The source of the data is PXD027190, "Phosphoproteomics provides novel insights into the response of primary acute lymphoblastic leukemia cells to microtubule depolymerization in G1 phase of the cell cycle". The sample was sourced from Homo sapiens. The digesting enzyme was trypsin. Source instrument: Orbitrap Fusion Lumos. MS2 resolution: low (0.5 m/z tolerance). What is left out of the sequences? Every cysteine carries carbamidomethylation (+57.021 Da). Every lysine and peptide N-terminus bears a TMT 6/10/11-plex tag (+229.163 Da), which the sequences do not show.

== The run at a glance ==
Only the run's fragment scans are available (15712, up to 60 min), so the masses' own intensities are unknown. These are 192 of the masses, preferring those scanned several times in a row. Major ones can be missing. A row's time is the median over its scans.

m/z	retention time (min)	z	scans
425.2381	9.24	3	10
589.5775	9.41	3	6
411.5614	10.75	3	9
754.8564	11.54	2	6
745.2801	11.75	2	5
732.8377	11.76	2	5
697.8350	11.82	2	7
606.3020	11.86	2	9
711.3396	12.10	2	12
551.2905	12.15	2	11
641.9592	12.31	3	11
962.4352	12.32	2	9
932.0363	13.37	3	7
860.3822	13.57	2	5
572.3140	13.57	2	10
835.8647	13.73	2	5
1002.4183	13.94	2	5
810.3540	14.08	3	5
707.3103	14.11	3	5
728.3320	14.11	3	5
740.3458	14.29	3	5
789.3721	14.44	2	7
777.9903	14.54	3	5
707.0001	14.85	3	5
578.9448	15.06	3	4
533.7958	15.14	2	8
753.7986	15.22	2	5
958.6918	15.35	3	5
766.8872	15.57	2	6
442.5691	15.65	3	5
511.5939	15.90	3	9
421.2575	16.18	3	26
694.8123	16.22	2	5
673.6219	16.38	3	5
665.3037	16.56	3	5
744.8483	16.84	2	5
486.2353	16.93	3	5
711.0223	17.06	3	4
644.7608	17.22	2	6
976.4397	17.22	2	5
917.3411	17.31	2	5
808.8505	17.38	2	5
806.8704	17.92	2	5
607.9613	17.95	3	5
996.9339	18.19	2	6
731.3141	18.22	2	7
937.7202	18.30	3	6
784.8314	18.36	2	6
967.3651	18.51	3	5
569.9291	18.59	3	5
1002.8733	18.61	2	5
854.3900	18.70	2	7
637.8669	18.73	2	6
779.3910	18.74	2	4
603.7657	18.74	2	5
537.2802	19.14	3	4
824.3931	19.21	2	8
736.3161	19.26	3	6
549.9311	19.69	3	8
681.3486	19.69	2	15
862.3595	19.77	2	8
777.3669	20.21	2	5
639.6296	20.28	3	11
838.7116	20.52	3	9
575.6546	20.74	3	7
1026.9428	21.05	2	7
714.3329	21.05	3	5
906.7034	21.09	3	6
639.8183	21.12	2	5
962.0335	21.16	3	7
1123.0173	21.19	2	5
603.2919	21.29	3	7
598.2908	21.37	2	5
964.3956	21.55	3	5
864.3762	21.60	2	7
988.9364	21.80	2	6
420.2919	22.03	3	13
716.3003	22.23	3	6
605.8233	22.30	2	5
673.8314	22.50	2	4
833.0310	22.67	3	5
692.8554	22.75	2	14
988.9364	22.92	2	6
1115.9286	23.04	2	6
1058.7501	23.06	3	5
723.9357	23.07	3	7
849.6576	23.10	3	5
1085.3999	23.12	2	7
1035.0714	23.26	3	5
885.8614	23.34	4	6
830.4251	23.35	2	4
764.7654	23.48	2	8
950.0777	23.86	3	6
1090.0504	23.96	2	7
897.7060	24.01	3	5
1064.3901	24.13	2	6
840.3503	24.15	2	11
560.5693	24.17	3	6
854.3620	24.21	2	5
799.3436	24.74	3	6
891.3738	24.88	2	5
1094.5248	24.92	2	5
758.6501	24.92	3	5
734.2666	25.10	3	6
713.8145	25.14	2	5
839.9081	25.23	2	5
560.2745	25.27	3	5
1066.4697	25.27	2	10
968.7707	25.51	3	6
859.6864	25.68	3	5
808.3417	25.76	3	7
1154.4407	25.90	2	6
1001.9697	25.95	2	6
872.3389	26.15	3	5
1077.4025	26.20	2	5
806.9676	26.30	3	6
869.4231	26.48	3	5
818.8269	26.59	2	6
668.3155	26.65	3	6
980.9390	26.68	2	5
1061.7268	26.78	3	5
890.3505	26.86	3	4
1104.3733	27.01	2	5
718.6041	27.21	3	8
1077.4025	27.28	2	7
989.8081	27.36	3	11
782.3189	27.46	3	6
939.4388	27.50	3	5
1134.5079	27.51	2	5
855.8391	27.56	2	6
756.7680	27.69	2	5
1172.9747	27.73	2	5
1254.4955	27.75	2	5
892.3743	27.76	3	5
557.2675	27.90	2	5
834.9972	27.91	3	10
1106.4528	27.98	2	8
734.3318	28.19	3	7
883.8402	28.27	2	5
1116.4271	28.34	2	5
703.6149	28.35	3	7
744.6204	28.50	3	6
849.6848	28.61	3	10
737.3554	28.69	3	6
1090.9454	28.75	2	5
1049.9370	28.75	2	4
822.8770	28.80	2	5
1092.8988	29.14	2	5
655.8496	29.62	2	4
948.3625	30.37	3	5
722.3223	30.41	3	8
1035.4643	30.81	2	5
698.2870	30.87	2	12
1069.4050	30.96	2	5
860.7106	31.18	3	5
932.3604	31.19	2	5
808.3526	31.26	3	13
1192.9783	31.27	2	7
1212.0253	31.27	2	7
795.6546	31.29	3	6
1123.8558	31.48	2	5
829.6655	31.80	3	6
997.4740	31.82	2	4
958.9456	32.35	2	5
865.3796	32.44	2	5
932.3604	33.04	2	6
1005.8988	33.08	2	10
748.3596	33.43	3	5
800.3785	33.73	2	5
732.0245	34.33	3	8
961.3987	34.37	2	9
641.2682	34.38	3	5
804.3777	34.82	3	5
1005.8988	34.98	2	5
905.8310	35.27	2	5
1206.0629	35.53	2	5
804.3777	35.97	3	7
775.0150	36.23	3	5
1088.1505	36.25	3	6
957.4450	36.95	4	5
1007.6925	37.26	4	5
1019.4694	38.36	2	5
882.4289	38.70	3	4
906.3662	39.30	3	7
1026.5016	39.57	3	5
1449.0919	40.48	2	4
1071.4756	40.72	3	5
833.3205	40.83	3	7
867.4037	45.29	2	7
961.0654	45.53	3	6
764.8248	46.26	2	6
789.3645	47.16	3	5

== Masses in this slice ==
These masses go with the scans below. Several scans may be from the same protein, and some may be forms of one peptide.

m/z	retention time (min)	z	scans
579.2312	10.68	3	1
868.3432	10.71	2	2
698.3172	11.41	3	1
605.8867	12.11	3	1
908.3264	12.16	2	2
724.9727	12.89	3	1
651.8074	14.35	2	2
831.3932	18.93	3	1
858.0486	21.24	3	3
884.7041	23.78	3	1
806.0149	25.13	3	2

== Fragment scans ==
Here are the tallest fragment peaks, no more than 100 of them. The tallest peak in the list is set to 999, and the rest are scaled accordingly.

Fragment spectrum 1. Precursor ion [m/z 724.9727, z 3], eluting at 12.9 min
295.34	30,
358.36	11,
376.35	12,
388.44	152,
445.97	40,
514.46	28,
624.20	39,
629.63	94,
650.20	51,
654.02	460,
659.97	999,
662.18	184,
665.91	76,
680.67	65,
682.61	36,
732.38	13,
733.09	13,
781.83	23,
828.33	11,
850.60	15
Peaks accounted for: y1 (376.35); y3^2+ (295.34); y5^2+ (388.44); y6^2+ (445.97); y11^2+ (781.83); y9-H3PO4^2+ (624.20)
Likeliest peptide: QSS[+79.9663]SEQCS[+79.9663]DGEGRK
Conf.: 50%
Could also be: QS[+79.9663]SSEQCS[+79.9663]DGEGRK (30%); anything else (20%)
Protein: Isoform 2 of TBC1 domain family member 4 (TBC1D4, O60343-2), if the peptide is right

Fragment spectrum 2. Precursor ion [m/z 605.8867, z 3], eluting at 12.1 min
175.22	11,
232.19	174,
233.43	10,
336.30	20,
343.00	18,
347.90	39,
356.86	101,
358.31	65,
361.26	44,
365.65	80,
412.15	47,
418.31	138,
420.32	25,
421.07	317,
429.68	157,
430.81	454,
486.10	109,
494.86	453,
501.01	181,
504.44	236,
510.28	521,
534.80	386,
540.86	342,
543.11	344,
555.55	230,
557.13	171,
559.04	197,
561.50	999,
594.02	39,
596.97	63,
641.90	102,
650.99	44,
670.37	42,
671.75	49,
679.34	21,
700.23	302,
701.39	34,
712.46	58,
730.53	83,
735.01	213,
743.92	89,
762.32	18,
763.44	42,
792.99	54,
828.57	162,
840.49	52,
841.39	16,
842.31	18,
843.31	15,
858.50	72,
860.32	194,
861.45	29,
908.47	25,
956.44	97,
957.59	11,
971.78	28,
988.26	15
Peaks accounted for: y2 (232.19); y3 (361.26); y4 (418.31); y6 (700.23); y7 (860.32); y7^2+ (430.81); y8^2+ (494.86); b1 (358.31); b6 (956.44); b11^2+ (792.99); y7-H3PO4 (762.32); b6-H3PO4 (858.50); b6-H3PO4^2+ (429.68); b9-H3PO4^2+ (650.99); b10-H3PO4^2+ (679.34); b11-H3PO4^2+ (743.92); b7^2+ or y9^2+ (559.04); y6 M+1 (701.39); y7 M+1 (861.45); b6 M+1 (957.59)
Likeliest peptide: QS[+79.9663]SSEQCS[+79.9663]DGEGR
Conf.: 50%
Could also be: QSS[+79.9663]SEQCS[+79.9663]DGEGR (35%); QSSS[+79.9663]EQCS[+79.9663]DGEGR (15%)
Protein: Isoform 2 of TBC1 domain family member 4 (TBC1D4, O60343-2)

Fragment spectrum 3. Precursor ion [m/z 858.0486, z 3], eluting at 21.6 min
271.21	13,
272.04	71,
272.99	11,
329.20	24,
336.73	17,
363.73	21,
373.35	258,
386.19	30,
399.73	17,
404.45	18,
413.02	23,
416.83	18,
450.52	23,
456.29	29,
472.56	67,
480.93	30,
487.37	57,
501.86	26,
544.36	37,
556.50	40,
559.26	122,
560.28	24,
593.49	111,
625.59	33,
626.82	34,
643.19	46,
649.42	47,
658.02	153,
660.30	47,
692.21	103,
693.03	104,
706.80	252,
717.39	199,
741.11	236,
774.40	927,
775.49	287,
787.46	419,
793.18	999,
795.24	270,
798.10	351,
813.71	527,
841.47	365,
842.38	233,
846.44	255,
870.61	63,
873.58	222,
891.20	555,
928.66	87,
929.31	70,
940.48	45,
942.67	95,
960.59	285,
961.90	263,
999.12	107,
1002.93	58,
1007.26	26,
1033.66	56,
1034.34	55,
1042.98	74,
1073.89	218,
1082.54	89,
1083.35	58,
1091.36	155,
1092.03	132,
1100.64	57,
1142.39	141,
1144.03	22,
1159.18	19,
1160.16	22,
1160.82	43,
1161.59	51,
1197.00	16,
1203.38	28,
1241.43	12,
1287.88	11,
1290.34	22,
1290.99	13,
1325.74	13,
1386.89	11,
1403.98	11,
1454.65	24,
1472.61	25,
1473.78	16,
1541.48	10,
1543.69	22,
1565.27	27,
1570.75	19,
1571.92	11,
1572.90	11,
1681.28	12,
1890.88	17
Peaks accounted for: y2 (272.04); y3 (373.35); y5 (559.26); y6 (660.30); y7 (717.39); y8 (774.40); y9 (873.58); y10 (960.59); y10^2+ (480.93); y12 (1160.82); y15 (1570.75); b1 (386.19); b2 (487.37); b6^2+ (501.86); b9^2+ (706.80); b14^2+ (928.66); b18^2+ (1100.64); y15-H3PO4 (1472.61); b3-H3PO4 (556.50); b8-H3PO4^2+ (593.49); b9-H3PO4^2+ (658.02); b11-H2O^2+ (798.10); b12-H2O^2+ (841.47); b13-H2O^2+ (891.20); b18-H2O^2+ (1091.36); b4 or b10-H2O^2+ (741.11); b19-H2O^2+ or b19-NH3^2+ (1142.39); y5 M+1 (560.28); y8 M+1 (775.49); y15-H3PO4 M+1 (1473.78); y15 M+1 (1571.92)
Likeliest peptide: RTS[+79.9663]STCS[+79.9663]NESLSVGGTSVTPR
Conf.: 35%
Could also be: RTSS[+79.9663]TCS[+79.9663]NESLSVGGTSVTPR (25%); RTS[+79.9663]S[+79.9663]TCSNESLSVGGTSVTPR (15%); RT[+79.9663]SSTCS[+79.9663]NESLSVGGTSVTPR (5%); anything else (20%)
Protein: Isoform 2 of TBC1 domain family member 4 (TBC1D4, O60343-2) (or a close relative)

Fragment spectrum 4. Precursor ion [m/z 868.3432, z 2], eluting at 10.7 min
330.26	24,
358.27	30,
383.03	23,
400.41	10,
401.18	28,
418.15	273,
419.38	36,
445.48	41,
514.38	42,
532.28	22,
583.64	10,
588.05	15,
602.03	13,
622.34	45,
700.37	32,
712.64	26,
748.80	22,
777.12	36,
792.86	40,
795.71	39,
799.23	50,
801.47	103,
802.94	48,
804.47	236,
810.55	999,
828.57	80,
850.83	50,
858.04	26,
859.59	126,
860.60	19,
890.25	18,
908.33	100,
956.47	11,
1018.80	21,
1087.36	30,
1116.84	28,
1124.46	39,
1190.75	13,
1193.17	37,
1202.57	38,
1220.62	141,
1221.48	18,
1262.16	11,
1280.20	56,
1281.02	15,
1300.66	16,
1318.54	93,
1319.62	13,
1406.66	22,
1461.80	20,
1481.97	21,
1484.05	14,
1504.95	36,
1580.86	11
Peaks accounted for: y4 (418.15); y8 (908.33); y10 (1124.46); b1 (358.27); b2 (445.48); b5 (828.57); b6 (956.47); b9 (1318.54); y4-NH3 (401.18); b3-H3PO4 (514.38); b5-H2O (810.55); b9-H3PO4 (1220.62); b11-H3PO4 (1406.66); a1 (330.26); p-H2O^2+ (859.59); b9-H3PO4 M+1 (1221.48); b9 M+1 (1319.62)
Likeliest peptide: QSS[+79.9663]SEQCSDGEGR
Conf.: 65%
Could also be: QSSS[+79.9663]EQCSDGEGR (25%); QS[+79.9663]SSEQCSDGEGR (5%)
Protein: Isoform 2 of TBC1 domain family member 4 (TBC1D4, O60343-2)

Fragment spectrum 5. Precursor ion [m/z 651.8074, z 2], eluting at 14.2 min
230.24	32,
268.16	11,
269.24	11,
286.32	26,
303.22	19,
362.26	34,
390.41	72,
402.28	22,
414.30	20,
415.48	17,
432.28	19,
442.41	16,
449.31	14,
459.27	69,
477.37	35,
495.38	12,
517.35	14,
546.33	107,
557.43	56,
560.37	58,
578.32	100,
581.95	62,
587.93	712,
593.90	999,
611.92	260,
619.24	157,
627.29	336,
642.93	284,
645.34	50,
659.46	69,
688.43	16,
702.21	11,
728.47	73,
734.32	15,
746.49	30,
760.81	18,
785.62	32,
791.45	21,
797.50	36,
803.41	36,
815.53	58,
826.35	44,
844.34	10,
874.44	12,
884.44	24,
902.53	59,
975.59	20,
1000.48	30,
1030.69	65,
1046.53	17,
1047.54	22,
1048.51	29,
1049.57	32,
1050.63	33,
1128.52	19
Peaks accounted for: y3 (402.28); y4^2+ (230.24); y5 (560.37); y6 (659.46); b1 (390.41); b2 (477.37); b7 (1000.48); y2-NH3 (286.32); y7-H3PO4 (728.47); y8-H3PO4 (815.53); b3-H3PO4 (546.33); b4-H3PO4 (645.34); b5-H3PO4 (746.49); b6-H3PO4 (803.41); b7-H3PO4 (902.53); b8-H3PO4 (1030.69); a1 (362.26); p-H2O^2+ (642.93)
Likeliest peptide: CSS[+79.9663]VTGVQR
Conf.: 90%
Could also be: CS[+79.9663]SVTGVQR (5%)
Protein: Isoform 2 of TBC1 domain family member 4 (TBC1D4, O60343-2) (or a close relative)

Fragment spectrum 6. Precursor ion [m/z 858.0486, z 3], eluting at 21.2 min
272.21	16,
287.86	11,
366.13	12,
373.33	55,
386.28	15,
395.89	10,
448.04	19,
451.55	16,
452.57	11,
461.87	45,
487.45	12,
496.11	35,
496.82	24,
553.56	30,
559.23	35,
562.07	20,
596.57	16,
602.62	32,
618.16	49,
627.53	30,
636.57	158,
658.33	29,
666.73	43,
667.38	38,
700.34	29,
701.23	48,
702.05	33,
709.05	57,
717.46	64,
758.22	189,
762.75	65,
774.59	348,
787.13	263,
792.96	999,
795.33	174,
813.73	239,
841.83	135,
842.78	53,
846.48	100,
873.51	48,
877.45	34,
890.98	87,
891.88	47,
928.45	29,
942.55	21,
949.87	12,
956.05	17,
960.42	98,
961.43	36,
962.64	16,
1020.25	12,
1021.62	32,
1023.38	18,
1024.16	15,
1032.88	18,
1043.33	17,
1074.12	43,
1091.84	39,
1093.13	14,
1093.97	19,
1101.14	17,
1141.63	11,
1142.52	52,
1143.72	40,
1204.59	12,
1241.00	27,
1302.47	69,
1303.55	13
Peaks accounted for: y3 (373.33); y5 (559.23); y7 (717.46); y8 (774.59); y9 (873.51); y10 (960.42); b6^2+ (461.87); b14^2+ (928.45); y7-NH3 (700.34); y10-H2O (942.55); y13-H3PO4^2+ (636.57); b8-H3PO4^2+ (553.56); b9-H3PO4^2+ (618.16); b10-H3PO4^2+ (701.23); b11-H3PO4^2+ (758.22); b13-H2O^2+ (890.98); y10 M+1 (961.43)
Likeliest peptide: RTSSTCS[+79.9663]NES[+79.9663]LSVGGTSVTPR
Conf.: 50%
Could also be: RTSS[+79.9663]TCSNES[+79.9663]LSVGGTSVTPR (20%); RTS[+79.9663]STCSNES[+79.9663]LSVGGTSVTPR (15%); RTSST[+79.9663]CSNES[+79.9663]LSVGGTSVTPR (5%)
Protein: Isoform 2 of TBC1 domain family member 4 (TBC1D4, O60343-2) (or a close relative)

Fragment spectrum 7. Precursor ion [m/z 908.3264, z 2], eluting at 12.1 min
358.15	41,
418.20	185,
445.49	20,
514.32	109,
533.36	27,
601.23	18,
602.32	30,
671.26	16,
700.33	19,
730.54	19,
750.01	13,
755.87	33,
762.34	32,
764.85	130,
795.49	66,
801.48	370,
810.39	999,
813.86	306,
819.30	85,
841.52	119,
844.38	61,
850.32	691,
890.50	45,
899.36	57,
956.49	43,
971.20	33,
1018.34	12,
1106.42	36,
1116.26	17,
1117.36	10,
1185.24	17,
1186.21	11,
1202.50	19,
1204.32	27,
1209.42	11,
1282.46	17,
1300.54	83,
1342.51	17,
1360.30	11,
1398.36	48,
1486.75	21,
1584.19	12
Peaks accounted for: y4 (418.20); y5 (533.36); y10 (1204.32); b1 (358.15); b6 (956.49); b9 (1398.36); y6-H3PO4 (602.32); y7-H3PO4 (762.34); y8-H3PO4 (890.50); y8-NH3 (971.20); y10-H3PO4 (1106.42); y12-H3PO4 (1360.30); b3-H3PO4 (514.32); b4-H3PO4 (601.23); b5-H2O (810.39); b7-H3PO4 (1018.34); b9-H3PO4 (1300.54); b11-H3PO4 (1486.75); p-H2O^2+ (899.36)
Likeliest peptide: QSS[+79.9663]SEQCS[+79.9663]DGEGR
Conf.: 80%
Could also be: QSSS[+79.9663]EQCS[+79.9663]DGEGR (10%); QS[+79.9663]SSEQCS[+79.9663]DGEGR (10%)
Protein: Isoform 2 of TBC1 domain family member 4 (TBC1D4, O60343-2)

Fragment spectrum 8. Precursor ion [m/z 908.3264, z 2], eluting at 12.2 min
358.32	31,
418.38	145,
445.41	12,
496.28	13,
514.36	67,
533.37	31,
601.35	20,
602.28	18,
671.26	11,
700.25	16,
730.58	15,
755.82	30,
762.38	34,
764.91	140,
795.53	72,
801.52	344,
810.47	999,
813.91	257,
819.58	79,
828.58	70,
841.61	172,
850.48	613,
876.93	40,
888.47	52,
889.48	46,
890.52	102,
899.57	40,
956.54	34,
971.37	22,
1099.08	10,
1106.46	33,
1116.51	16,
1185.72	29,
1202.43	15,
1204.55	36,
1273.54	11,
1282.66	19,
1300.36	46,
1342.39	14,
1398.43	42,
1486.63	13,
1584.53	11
Peaks accounted for: y4 (418.38); y5 (533.37); y10 (1204.55); b1 (358.32); b2 (445.41); b5 (828.58); b6 (956.54); b7 (1116.51); b9 (1398.43); y7-H3PO4 (762.38); y8-H3PO4 (890.52); y8-NH3 (971.37); y10-H3PO4 (1106.46); y11-H3PO4 (1273.54); b3-H3PO4 (514.36); b4-H3PO4 (601.35); b5-H3PO4 (730.58); b5-H2O (810.47); b8-H3PO4 (1185.72); b11-H3PO4 (1486.63); p-H2O^2+ (899.57)
Likeliest peptide: QSS[+79.9663]SEQCS[+79.9663]DGEGR
Conf.: 85%
Could also be: QSSS[+79.9663]EQCS[+79.9663]DGEGR (10%)
Protein: Isoform 2 of TBC1 domain family member 4 (TBC1D4, O60343-2)

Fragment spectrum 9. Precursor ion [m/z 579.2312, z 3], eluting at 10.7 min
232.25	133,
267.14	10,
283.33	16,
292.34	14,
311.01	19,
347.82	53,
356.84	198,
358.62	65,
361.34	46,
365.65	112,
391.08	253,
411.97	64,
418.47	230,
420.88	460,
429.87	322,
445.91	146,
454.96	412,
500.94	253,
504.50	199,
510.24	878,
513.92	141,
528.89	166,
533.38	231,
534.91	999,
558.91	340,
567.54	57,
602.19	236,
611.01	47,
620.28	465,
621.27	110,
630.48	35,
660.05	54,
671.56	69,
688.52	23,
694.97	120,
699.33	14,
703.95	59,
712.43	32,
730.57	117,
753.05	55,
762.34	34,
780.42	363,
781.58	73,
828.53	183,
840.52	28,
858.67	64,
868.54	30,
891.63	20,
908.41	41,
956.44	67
Against scan 8, the neutral mass is about 79.97 Da lighter. Shared peaks include that scan's b5, b6, y4 and y5.
Peaks accounted for: y2 (232.25); y3 (361.34); y4 (418.47); y5 (533.38); y6 (620.28); y7 (780.42); y7^2+ (391.08); y8 (908.41); y8^2+ (454.96); b4 (699.33); b5 (828.53); b6 (956.44); b7^2+ (558.91); b9^2+ (660.05); b10^2+ (688.52); b11^2+ (753.05); y8-H2O^2+ (445.91); b5-H3PO4 (730.57); b6-H3PO4 (858.67); b6-H3PO4^2+ (429.87); b9-H3PO4^2+ (611.01); b11-H3PO4^2+ (703.95); y6 M+1 (621.27)
Likeliest peptide: QS[+79.9663]SSEQCSDGEGR
Conf.: 55%
Could also be: QSS[+79.9663]SEQCSDGEGR (35%); QSSS[+79.9663]EQCSDGEGR (10%)
Protein: Isoform 2 of TBC1 domain family member 4 (TBC1D4, O60343-2)

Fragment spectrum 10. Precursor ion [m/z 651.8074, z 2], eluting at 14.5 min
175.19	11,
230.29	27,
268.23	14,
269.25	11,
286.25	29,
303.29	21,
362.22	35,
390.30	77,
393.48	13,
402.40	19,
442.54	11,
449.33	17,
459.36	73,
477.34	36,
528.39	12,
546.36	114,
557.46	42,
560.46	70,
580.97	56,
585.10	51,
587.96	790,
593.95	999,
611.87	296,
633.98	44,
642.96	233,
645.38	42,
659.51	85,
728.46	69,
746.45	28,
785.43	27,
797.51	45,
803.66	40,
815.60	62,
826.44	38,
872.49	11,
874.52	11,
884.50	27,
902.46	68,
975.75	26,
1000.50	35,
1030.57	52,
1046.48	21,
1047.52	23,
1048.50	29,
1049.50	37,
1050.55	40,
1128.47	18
The same precursor as scan 5 and at about the same time. Shared peaks include scan 5's b1, b2, b7, y3, y4^2+, y5 and y6.
Peaks accounted for: y1 (175.19); y2 (303.29); y3 (402.40); y4^2+ (230.29); y5 (560.46); y6 (659.51); b1 (390.30); b2 (477.34); b7 (1000.50); y2-NH3 (286.25); y7-H3PO4 (728.46); y8-H3PO4 (815.60); b3-H3PO4 (546.36); b4-H3PO4 (645.38); b5-H3PO4 (746.45); b6-H3PO4 (803.66); b7-H3PO4 (902.46); b8-H3PO4 (1030.57); a1 (362.22); a2 (449.33); p-H2O^2+ (642.96)
Likeliest peptide: CSS[+79.9663]VTGVQR
Conf.: 90%
Could also be: CS[+79.9663]SVTGVQR (5%)
Protein: Isoform 2 of TBC1 domain family member 4 (TBC1D4, O60343-2) (or a close relative)

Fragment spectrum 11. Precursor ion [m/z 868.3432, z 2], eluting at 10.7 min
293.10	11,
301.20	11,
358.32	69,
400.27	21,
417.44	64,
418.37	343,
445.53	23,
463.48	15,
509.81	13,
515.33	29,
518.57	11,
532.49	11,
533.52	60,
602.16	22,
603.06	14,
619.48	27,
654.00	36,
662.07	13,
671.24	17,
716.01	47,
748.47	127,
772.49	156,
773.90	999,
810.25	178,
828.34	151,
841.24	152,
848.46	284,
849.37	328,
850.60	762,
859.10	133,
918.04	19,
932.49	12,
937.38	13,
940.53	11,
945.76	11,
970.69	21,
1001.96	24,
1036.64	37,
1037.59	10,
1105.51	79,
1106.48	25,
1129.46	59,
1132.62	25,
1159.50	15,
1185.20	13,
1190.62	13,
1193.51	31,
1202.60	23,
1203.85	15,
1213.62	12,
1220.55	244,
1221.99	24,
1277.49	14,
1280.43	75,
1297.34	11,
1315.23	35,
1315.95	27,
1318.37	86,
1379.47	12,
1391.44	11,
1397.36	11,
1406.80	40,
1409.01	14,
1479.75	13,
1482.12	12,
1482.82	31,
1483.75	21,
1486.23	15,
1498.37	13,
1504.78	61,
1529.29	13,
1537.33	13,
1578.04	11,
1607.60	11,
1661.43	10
Compared with scan 8, this peptide measures about 79.97 Da lighter. The peaks in common include that scan's b1, b2, y4 and y5. Shifted by that mass: scan 8's b5 to 748.47, b7 to 1036.64.
Peaks accounted for: y4 (418.37); y5 (533.52); b1 (358.32); b2 (445.53); b4 (619.48); b5 (748.47); b7 (1036.64); b11 (1504.78); y4-H2O (400.27); y11-H3PO4 (1193.51); b8-H3PO4 (1105.51); b9-H3PO4 (1220.55); b11-H3PO4 (1406.80); a2 (417.44); b7 M+1 (1037.59)
Likeliest peptide: QSSSEQCS[+79.9663]DGEGR
Conf.: 75%
Could also be: QSSS[+79.9663]EQCSDGEGR (15%); QSS[+79.9663]SEQCSDGEGR (10%)
Protein: Isoform 2 of TBC1 domain family member 4 (TBC1D4, O60343-2)

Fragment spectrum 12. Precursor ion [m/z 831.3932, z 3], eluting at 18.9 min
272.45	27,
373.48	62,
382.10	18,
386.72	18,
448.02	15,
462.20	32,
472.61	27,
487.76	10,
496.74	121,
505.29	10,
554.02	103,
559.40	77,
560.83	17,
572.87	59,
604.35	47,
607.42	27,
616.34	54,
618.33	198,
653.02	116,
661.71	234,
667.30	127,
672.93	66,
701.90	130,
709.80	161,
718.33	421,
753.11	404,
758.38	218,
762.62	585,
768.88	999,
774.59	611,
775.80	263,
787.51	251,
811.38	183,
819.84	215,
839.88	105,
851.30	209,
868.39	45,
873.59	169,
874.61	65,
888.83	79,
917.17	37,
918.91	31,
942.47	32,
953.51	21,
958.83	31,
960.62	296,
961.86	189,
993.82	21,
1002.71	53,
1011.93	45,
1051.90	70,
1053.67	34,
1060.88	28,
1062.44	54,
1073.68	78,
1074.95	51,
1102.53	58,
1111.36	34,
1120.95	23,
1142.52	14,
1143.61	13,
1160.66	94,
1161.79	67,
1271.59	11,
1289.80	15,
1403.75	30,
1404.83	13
Peaks accounted for: y2 (272.45); y3 (373.48); y5 (559.40); y8 (774.59); y9 (873.59); y10 (960.62); y11 (1073.68); y12 (1160.66); y13 (1289.80); y14 (1403.75); b5 (762.62); b14^2+ (888.83); b18^2+ (1060.88); b7-H3PO4^2+ (496.74); b11-H3PO4^2+ (718.33); b13-H3PO4^2+ (811.38); b13-H2O^2+ (851.30); b14-H3PO4^2+ (839.88); b15-H3PO4^2+ (868.39); b16-H3PO4^2+ (918.91); b18-H3PO4^2+ (1011.93); b19-H3PO4^2+ (1062.44); b10-H3PO4^2+ or b4 (661.71); y9 M+1 (874.61); y12 M+1 (1161.79); y14 M+1 (1404.83)
Likeliest peptide: RTSSTCS[+79.9663]NESLSVGGTSVTPR
Conf.: 40%
Could also be: RTSS[+79.9663]TCSNESLSVGGTSVTPR (20%); RTS[+79.9663]STCSNESLSVGGTSVTPR (20%); RTSSTCSNES[+79.9663]LSVGGTSVTPR (5%)
Protein: Isoform 2 of TBC1 domain family member 4 (TBC1D4, O60343-2) (or a close relative)

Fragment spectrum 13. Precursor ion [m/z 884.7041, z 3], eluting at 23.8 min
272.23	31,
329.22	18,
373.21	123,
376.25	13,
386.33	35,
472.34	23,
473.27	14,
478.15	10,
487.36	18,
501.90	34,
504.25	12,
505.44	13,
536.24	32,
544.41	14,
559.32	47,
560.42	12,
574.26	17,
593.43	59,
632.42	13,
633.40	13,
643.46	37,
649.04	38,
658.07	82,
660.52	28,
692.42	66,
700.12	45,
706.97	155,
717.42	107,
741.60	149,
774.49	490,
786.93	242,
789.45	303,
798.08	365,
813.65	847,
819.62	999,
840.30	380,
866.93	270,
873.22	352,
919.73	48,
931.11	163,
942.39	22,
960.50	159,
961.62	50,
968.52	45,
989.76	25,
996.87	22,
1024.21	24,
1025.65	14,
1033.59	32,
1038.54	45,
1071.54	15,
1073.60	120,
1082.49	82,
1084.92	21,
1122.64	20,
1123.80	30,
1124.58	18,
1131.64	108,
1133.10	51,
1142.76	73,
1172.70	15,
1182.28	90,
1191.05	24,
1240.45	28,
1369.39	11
Peaks accounted for: y2 (272.23); y3 (373.21); y4 (472.34); y5 (559.32); y7 (717.42); y8 (774.49); y10 (960.50); y11 (1073.60); y12 (1240.45); b1 (386.33); b2 (487.36); b6^2+ (501.90); b9^2+ (706.97); b14^2+ (968.52); y12-H3PO4 (1142.76); y20-H3PO4^2+ (1084.92); b7-H3PO4 (1071.54); b7-H3PO4^2+ (536.24); b8-H3PO4^2+ (593.43); b9-H3PO4^2+ (658.07); b10-H3PO4^2+ (741.60); b11-H3PO4^2+ (798.08); b13-H2O^2+ (931.11); b16-H2O^2+ (1038.54); b18-H2O^2+ (1131.64); b19-H2O^2+ or b19-NH3^2+ (1182.28); y5 M+1 (560.42); y10 M+1 (961.62)
Likeliest peptide: RTSST[+79.9663]CS[+79.9663]NES[+79.9663]LSVGGTSVTPR
Conf.: 35%
Could also be: RTS[+79.9663]S[+79.9663]TCSNES[+79.9663]LSVGGTSVTPR (20%); RTSS[+79.9663]TCS[+79.9663]NES[+79.9663]LSVGGTSVTPR (15%); RTSS[+79.9663]T[+79.9663]CSNES[+79.9663]LSVGGTSVTPR (10%); anything else (20%)
Protein: Isoform 2 of TBC1 domain family member 4 (TBC1D4, O60343-2) (or a close relative), if the peptide is right

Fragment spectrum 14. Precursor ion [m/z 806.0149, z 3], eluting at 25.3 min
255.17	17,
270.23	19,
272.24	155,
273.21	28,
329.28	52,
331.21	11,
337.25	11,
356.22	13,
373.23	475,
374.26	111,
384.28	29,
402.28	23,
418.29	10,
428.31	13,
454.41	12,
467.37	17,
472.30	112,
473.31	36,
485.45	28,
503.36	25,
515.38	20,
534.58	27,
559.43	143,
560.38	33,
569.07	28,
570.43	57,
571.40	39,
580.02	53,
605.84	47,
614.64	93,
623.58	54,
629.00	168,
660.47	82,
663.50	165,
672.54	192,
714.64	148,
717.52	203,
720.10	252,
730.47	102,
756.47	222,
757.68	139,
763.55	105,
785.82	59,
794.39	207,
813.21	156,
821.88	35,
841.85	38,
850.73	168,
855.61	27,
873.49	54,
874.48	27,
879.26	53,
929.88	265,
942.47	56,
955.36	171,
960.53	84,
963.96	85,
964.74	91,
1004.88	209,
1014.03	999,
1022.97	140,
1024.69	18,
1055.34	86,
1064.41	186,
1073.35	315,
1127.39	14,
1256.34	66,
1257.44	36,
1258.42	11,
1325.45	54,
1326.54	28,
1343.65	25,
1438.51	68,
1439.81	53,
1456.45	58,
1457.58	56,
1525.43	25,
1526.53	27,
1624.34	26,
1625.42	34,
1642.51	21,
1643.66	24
Peaks accounted for: y2 (272.24); y3 (373.23); y4 (472.30); y5 (559.43); y6 (660.47); y7 (717.52); y9 (873.49); y10 (960.53); y15^2+ (785.82); b1 (331.21); b2 (418.29); b7 (1127.39); b8 (1256.34); b8^2+ (629.00); b9 (1343.65); b9^2+ (672.54); b10 (1456.45); b12 (1642.51); b12^2+ (821.88); b13^2+ (850.73); b18^2+ (1073.35); y8-H2O (756.47); y9-H2O (855.61); b9-H2O (1325.45); b10-H2O (1438.51); b10-H2O^2+ (720.10); b11-NH3 (1526.53); b11-H2O^2+ (763.55); b16-H2O^2+ (963.96); y3 M+1 (374.26); y4 M+1 (473.31); y5 M+1 (560.38); y9 M+1 (874.48); b8 M+1 (1257.44); b10 M+1 (1457.58); b12 M+1 (1643.66)
Likeliest peptide: TSS[+79.9663]TCS[+79.9663]NESLSVGGTSVTPR
Conf.: 55%
Could also be: TSST[+79.9663]CS[+79.9663]NESLSVGGTSVTPR (10%); TS[+79.9663]STCS[+79.9663]NESLSVGGTSVTPR (10%); TSS[+79.9663]T[+79.9663]CSNESLSVGGTSVTPR (10%)
Protein: Isoform 2 of TBC1 domain family member 4 (TBC1D4, O60343-2) (or a close relative)

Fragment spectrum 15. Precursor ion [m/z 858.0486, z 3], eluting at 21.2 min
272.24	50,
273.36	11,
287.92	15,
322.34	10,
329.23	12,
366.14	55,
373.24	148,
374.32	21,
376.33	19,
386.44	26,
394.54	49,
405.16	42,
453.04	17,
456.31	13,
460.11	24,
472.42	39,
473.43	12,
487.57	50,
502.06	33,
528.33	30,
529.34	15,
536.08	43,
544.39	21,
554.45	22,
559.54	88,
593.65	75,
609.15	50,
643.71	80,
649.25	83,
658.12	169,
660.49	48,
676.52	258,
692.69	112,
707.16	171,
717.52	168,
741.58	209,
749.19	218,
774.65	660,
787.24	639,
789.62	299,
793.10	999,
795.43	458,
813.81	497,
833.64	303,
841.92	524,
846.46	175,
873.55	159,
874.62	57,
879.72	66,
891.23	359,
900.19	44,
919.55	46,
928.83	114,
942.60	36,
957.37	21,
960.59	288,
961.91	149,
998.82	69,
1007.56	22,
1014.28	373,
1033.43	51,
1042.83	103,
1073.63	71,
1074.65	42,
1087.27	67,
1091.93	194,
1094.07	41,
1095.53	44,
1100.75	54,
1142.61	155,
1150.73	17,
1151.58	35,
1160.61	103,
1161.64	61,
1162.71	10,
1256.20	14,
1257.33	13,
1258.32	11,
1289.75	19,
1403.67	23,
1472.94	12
Peaks accounted for: y2 (272.24); y3 (373.24); y4 (472.42); y5 (559.54); y6 (660.49); y7 (717.52); y8 (774.65); y9 (873.55); y10 (960.59); y11 (1073.63); y12 (1160.61); y13 (1289.75); y14 (1403.67); y20^2+ (1094.07); b1 (386.44); b2 (487.57); b6^2+ (502.06); b9^2+ (707.16); b13^2+ (900.19); b14^2+ (928.83); b16^2+ (1007.56); b18^2+ (1100.75); y10-H2O (942.60); y11-H2O^2+ (528.33); y15-H3PO4 (1472.94); b8-H3PO4^2+ (593.65); b9-H3PO4^2+ (658.12); b13-H2O^2+ (891.23); b14-H3PO4^2+ (879.72); b14-H2O^2+ (919.55); b4 or b10-H2O^2+ (741.58); b18-H2O^2+ or b18-NH3^2+ (1091.93); y3 M+1 (374.32); y4 M+1 (473.43); y9 M+1 (874.62); y11 M+1 (1074.65); y12 M+1 (1161.64)
Likeliest peptide: RTSS[+79.9663]TCS[+79.9663]NESLSVGGTSVTPR
Conf.: 40%
Could also be: RTS[+79.9663]STCS[+79.9663]NESLSVGGTSVTPR (30%); RT[+79.9663]SSTCS[+79.9663]NESLSVGGTSVTPR (10%); RTSST[+79.9663]CS[+79.9663]NESLSVGGTSVTPR (5%); anything else (15%)
Protein: Isoform 2 of TBC1 domain family member 4 (TBC1D4, O60343-2) (or a close relative)

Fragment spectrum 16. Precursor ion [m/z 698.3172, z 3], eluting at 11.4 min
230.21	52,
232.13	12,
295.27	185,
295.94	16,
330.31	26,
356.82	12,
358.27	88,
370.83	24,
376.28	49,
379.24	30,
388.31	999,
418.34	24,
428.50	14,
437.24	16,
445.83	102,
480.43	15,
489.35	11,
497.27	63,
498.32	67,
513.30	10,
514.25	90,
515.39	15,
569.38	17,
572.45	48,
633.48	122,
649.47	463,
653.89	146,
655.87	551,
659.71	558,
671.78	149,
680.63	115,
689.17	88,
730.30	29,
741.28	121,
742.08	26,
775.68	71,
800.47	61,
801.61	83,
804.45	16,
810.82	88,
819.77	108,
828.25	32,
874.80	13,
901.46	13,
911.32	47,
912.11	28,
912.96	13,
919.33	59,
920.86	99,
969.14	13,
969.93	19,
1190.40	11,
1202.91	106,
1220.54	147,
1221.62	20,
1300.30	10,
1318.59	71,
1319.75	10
Peaks accounted for: y1 (376.28); y3^2+ (295.27); y5 (775.68); y5^2+ (388.31); y6^2+ (445.83); y9^2+ (633.48); y11^2+ (741.28); b1 (358.27); b5 (828.25); b9 (1318.59); b9^2+ (659.71); y3-NH3 (572.45); y10-H2O^2+ (689.17); y13-H3PO4^2+ (819.77); b5-H3PO4 (730.30); b9-H3PO4 (1220.54); b13-H3PO4^2+ (810.82); a1 (330.31); a5 (800.47); b3-H3PO4 or y2-H2O (514.25); b9-H3PO4 M+1 (1221.62); b9 M+1 (1319.75)
Likeliest peptide: QSS[+79.9663]SEQCSDGEGRK
Conf.: 80%
Could also be: QS[+79.9663]SSEQCSDGEGRK (20%)
Protein: Isoform 2 of TBC1 domain family member 4 (TBC1D4, O60343-2)

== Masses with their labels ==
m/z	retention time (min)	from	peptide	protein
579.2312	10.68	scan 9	QS[+79.9663]SSEQCSDGEGR (site uncertain)	TBC1D4
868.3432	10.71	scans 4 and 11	QSSSEQCS[+79.9663]DGEGR (site uncertain)	TBC1D4
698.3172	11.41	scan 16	QSS[+79.9663]SEQCSDGEGRK (site uncertain)	TBC1D4
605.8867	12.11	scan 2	QS[+79.9663]SSEQCS[+79.9663]DGEGR (site uncertain)	TBC1D4
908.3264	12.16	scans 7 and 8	QSS[+79.9663]SEQCS[+79.9663]DGEGR (site uncertain)	TBC1D4
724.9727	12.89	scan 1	QSS[+79.9663]SEQCS[+79.9663]DGEGRK (only a guess)	TBC1D4, if the peptide is right
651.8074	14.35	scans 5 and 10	CSS[+79.9663]VTGVQR (site uncertain)	TBC1D4 (or a close relative)
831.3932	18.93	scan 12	RTSSTCS[+79.9663]NESLSVGGTSVTPR (site uncertain)	TBC1D4 (or a close relative)
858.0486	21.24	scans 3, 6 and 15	RTSSTCS[+79.9663]NES[+79.9663]LSVGGTSVTPR (site uncertain)	TBC1D4 (or a close relative)
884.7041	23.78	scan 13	RTSST[+79.9663]CS[+79.9663]NES[+79.9663]LSVGGTSVTPR (only a guess)	TBC1D4 (or a close relative), if the peptide is right
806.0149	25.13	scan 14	TSS[+79.9663]TCS[+79.9663]NESLSVGGTSVTPR (site uncertain)	TBC1D4 (or a close relative)

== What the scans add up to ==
- Scans 2, 3, 4, 5, 6, 7, 8, 9, 10, 11, 12, 14, 15 and 16: 5 peptides of Isoform 2 of TBC1 domain family member 4 (TBC1D4, O60343-2). These scans cover residues 316-324 and 671-705 of its 1235 residues. 3 of the peptides could also come from a close relative. Scans 1 and 13 may belong here too.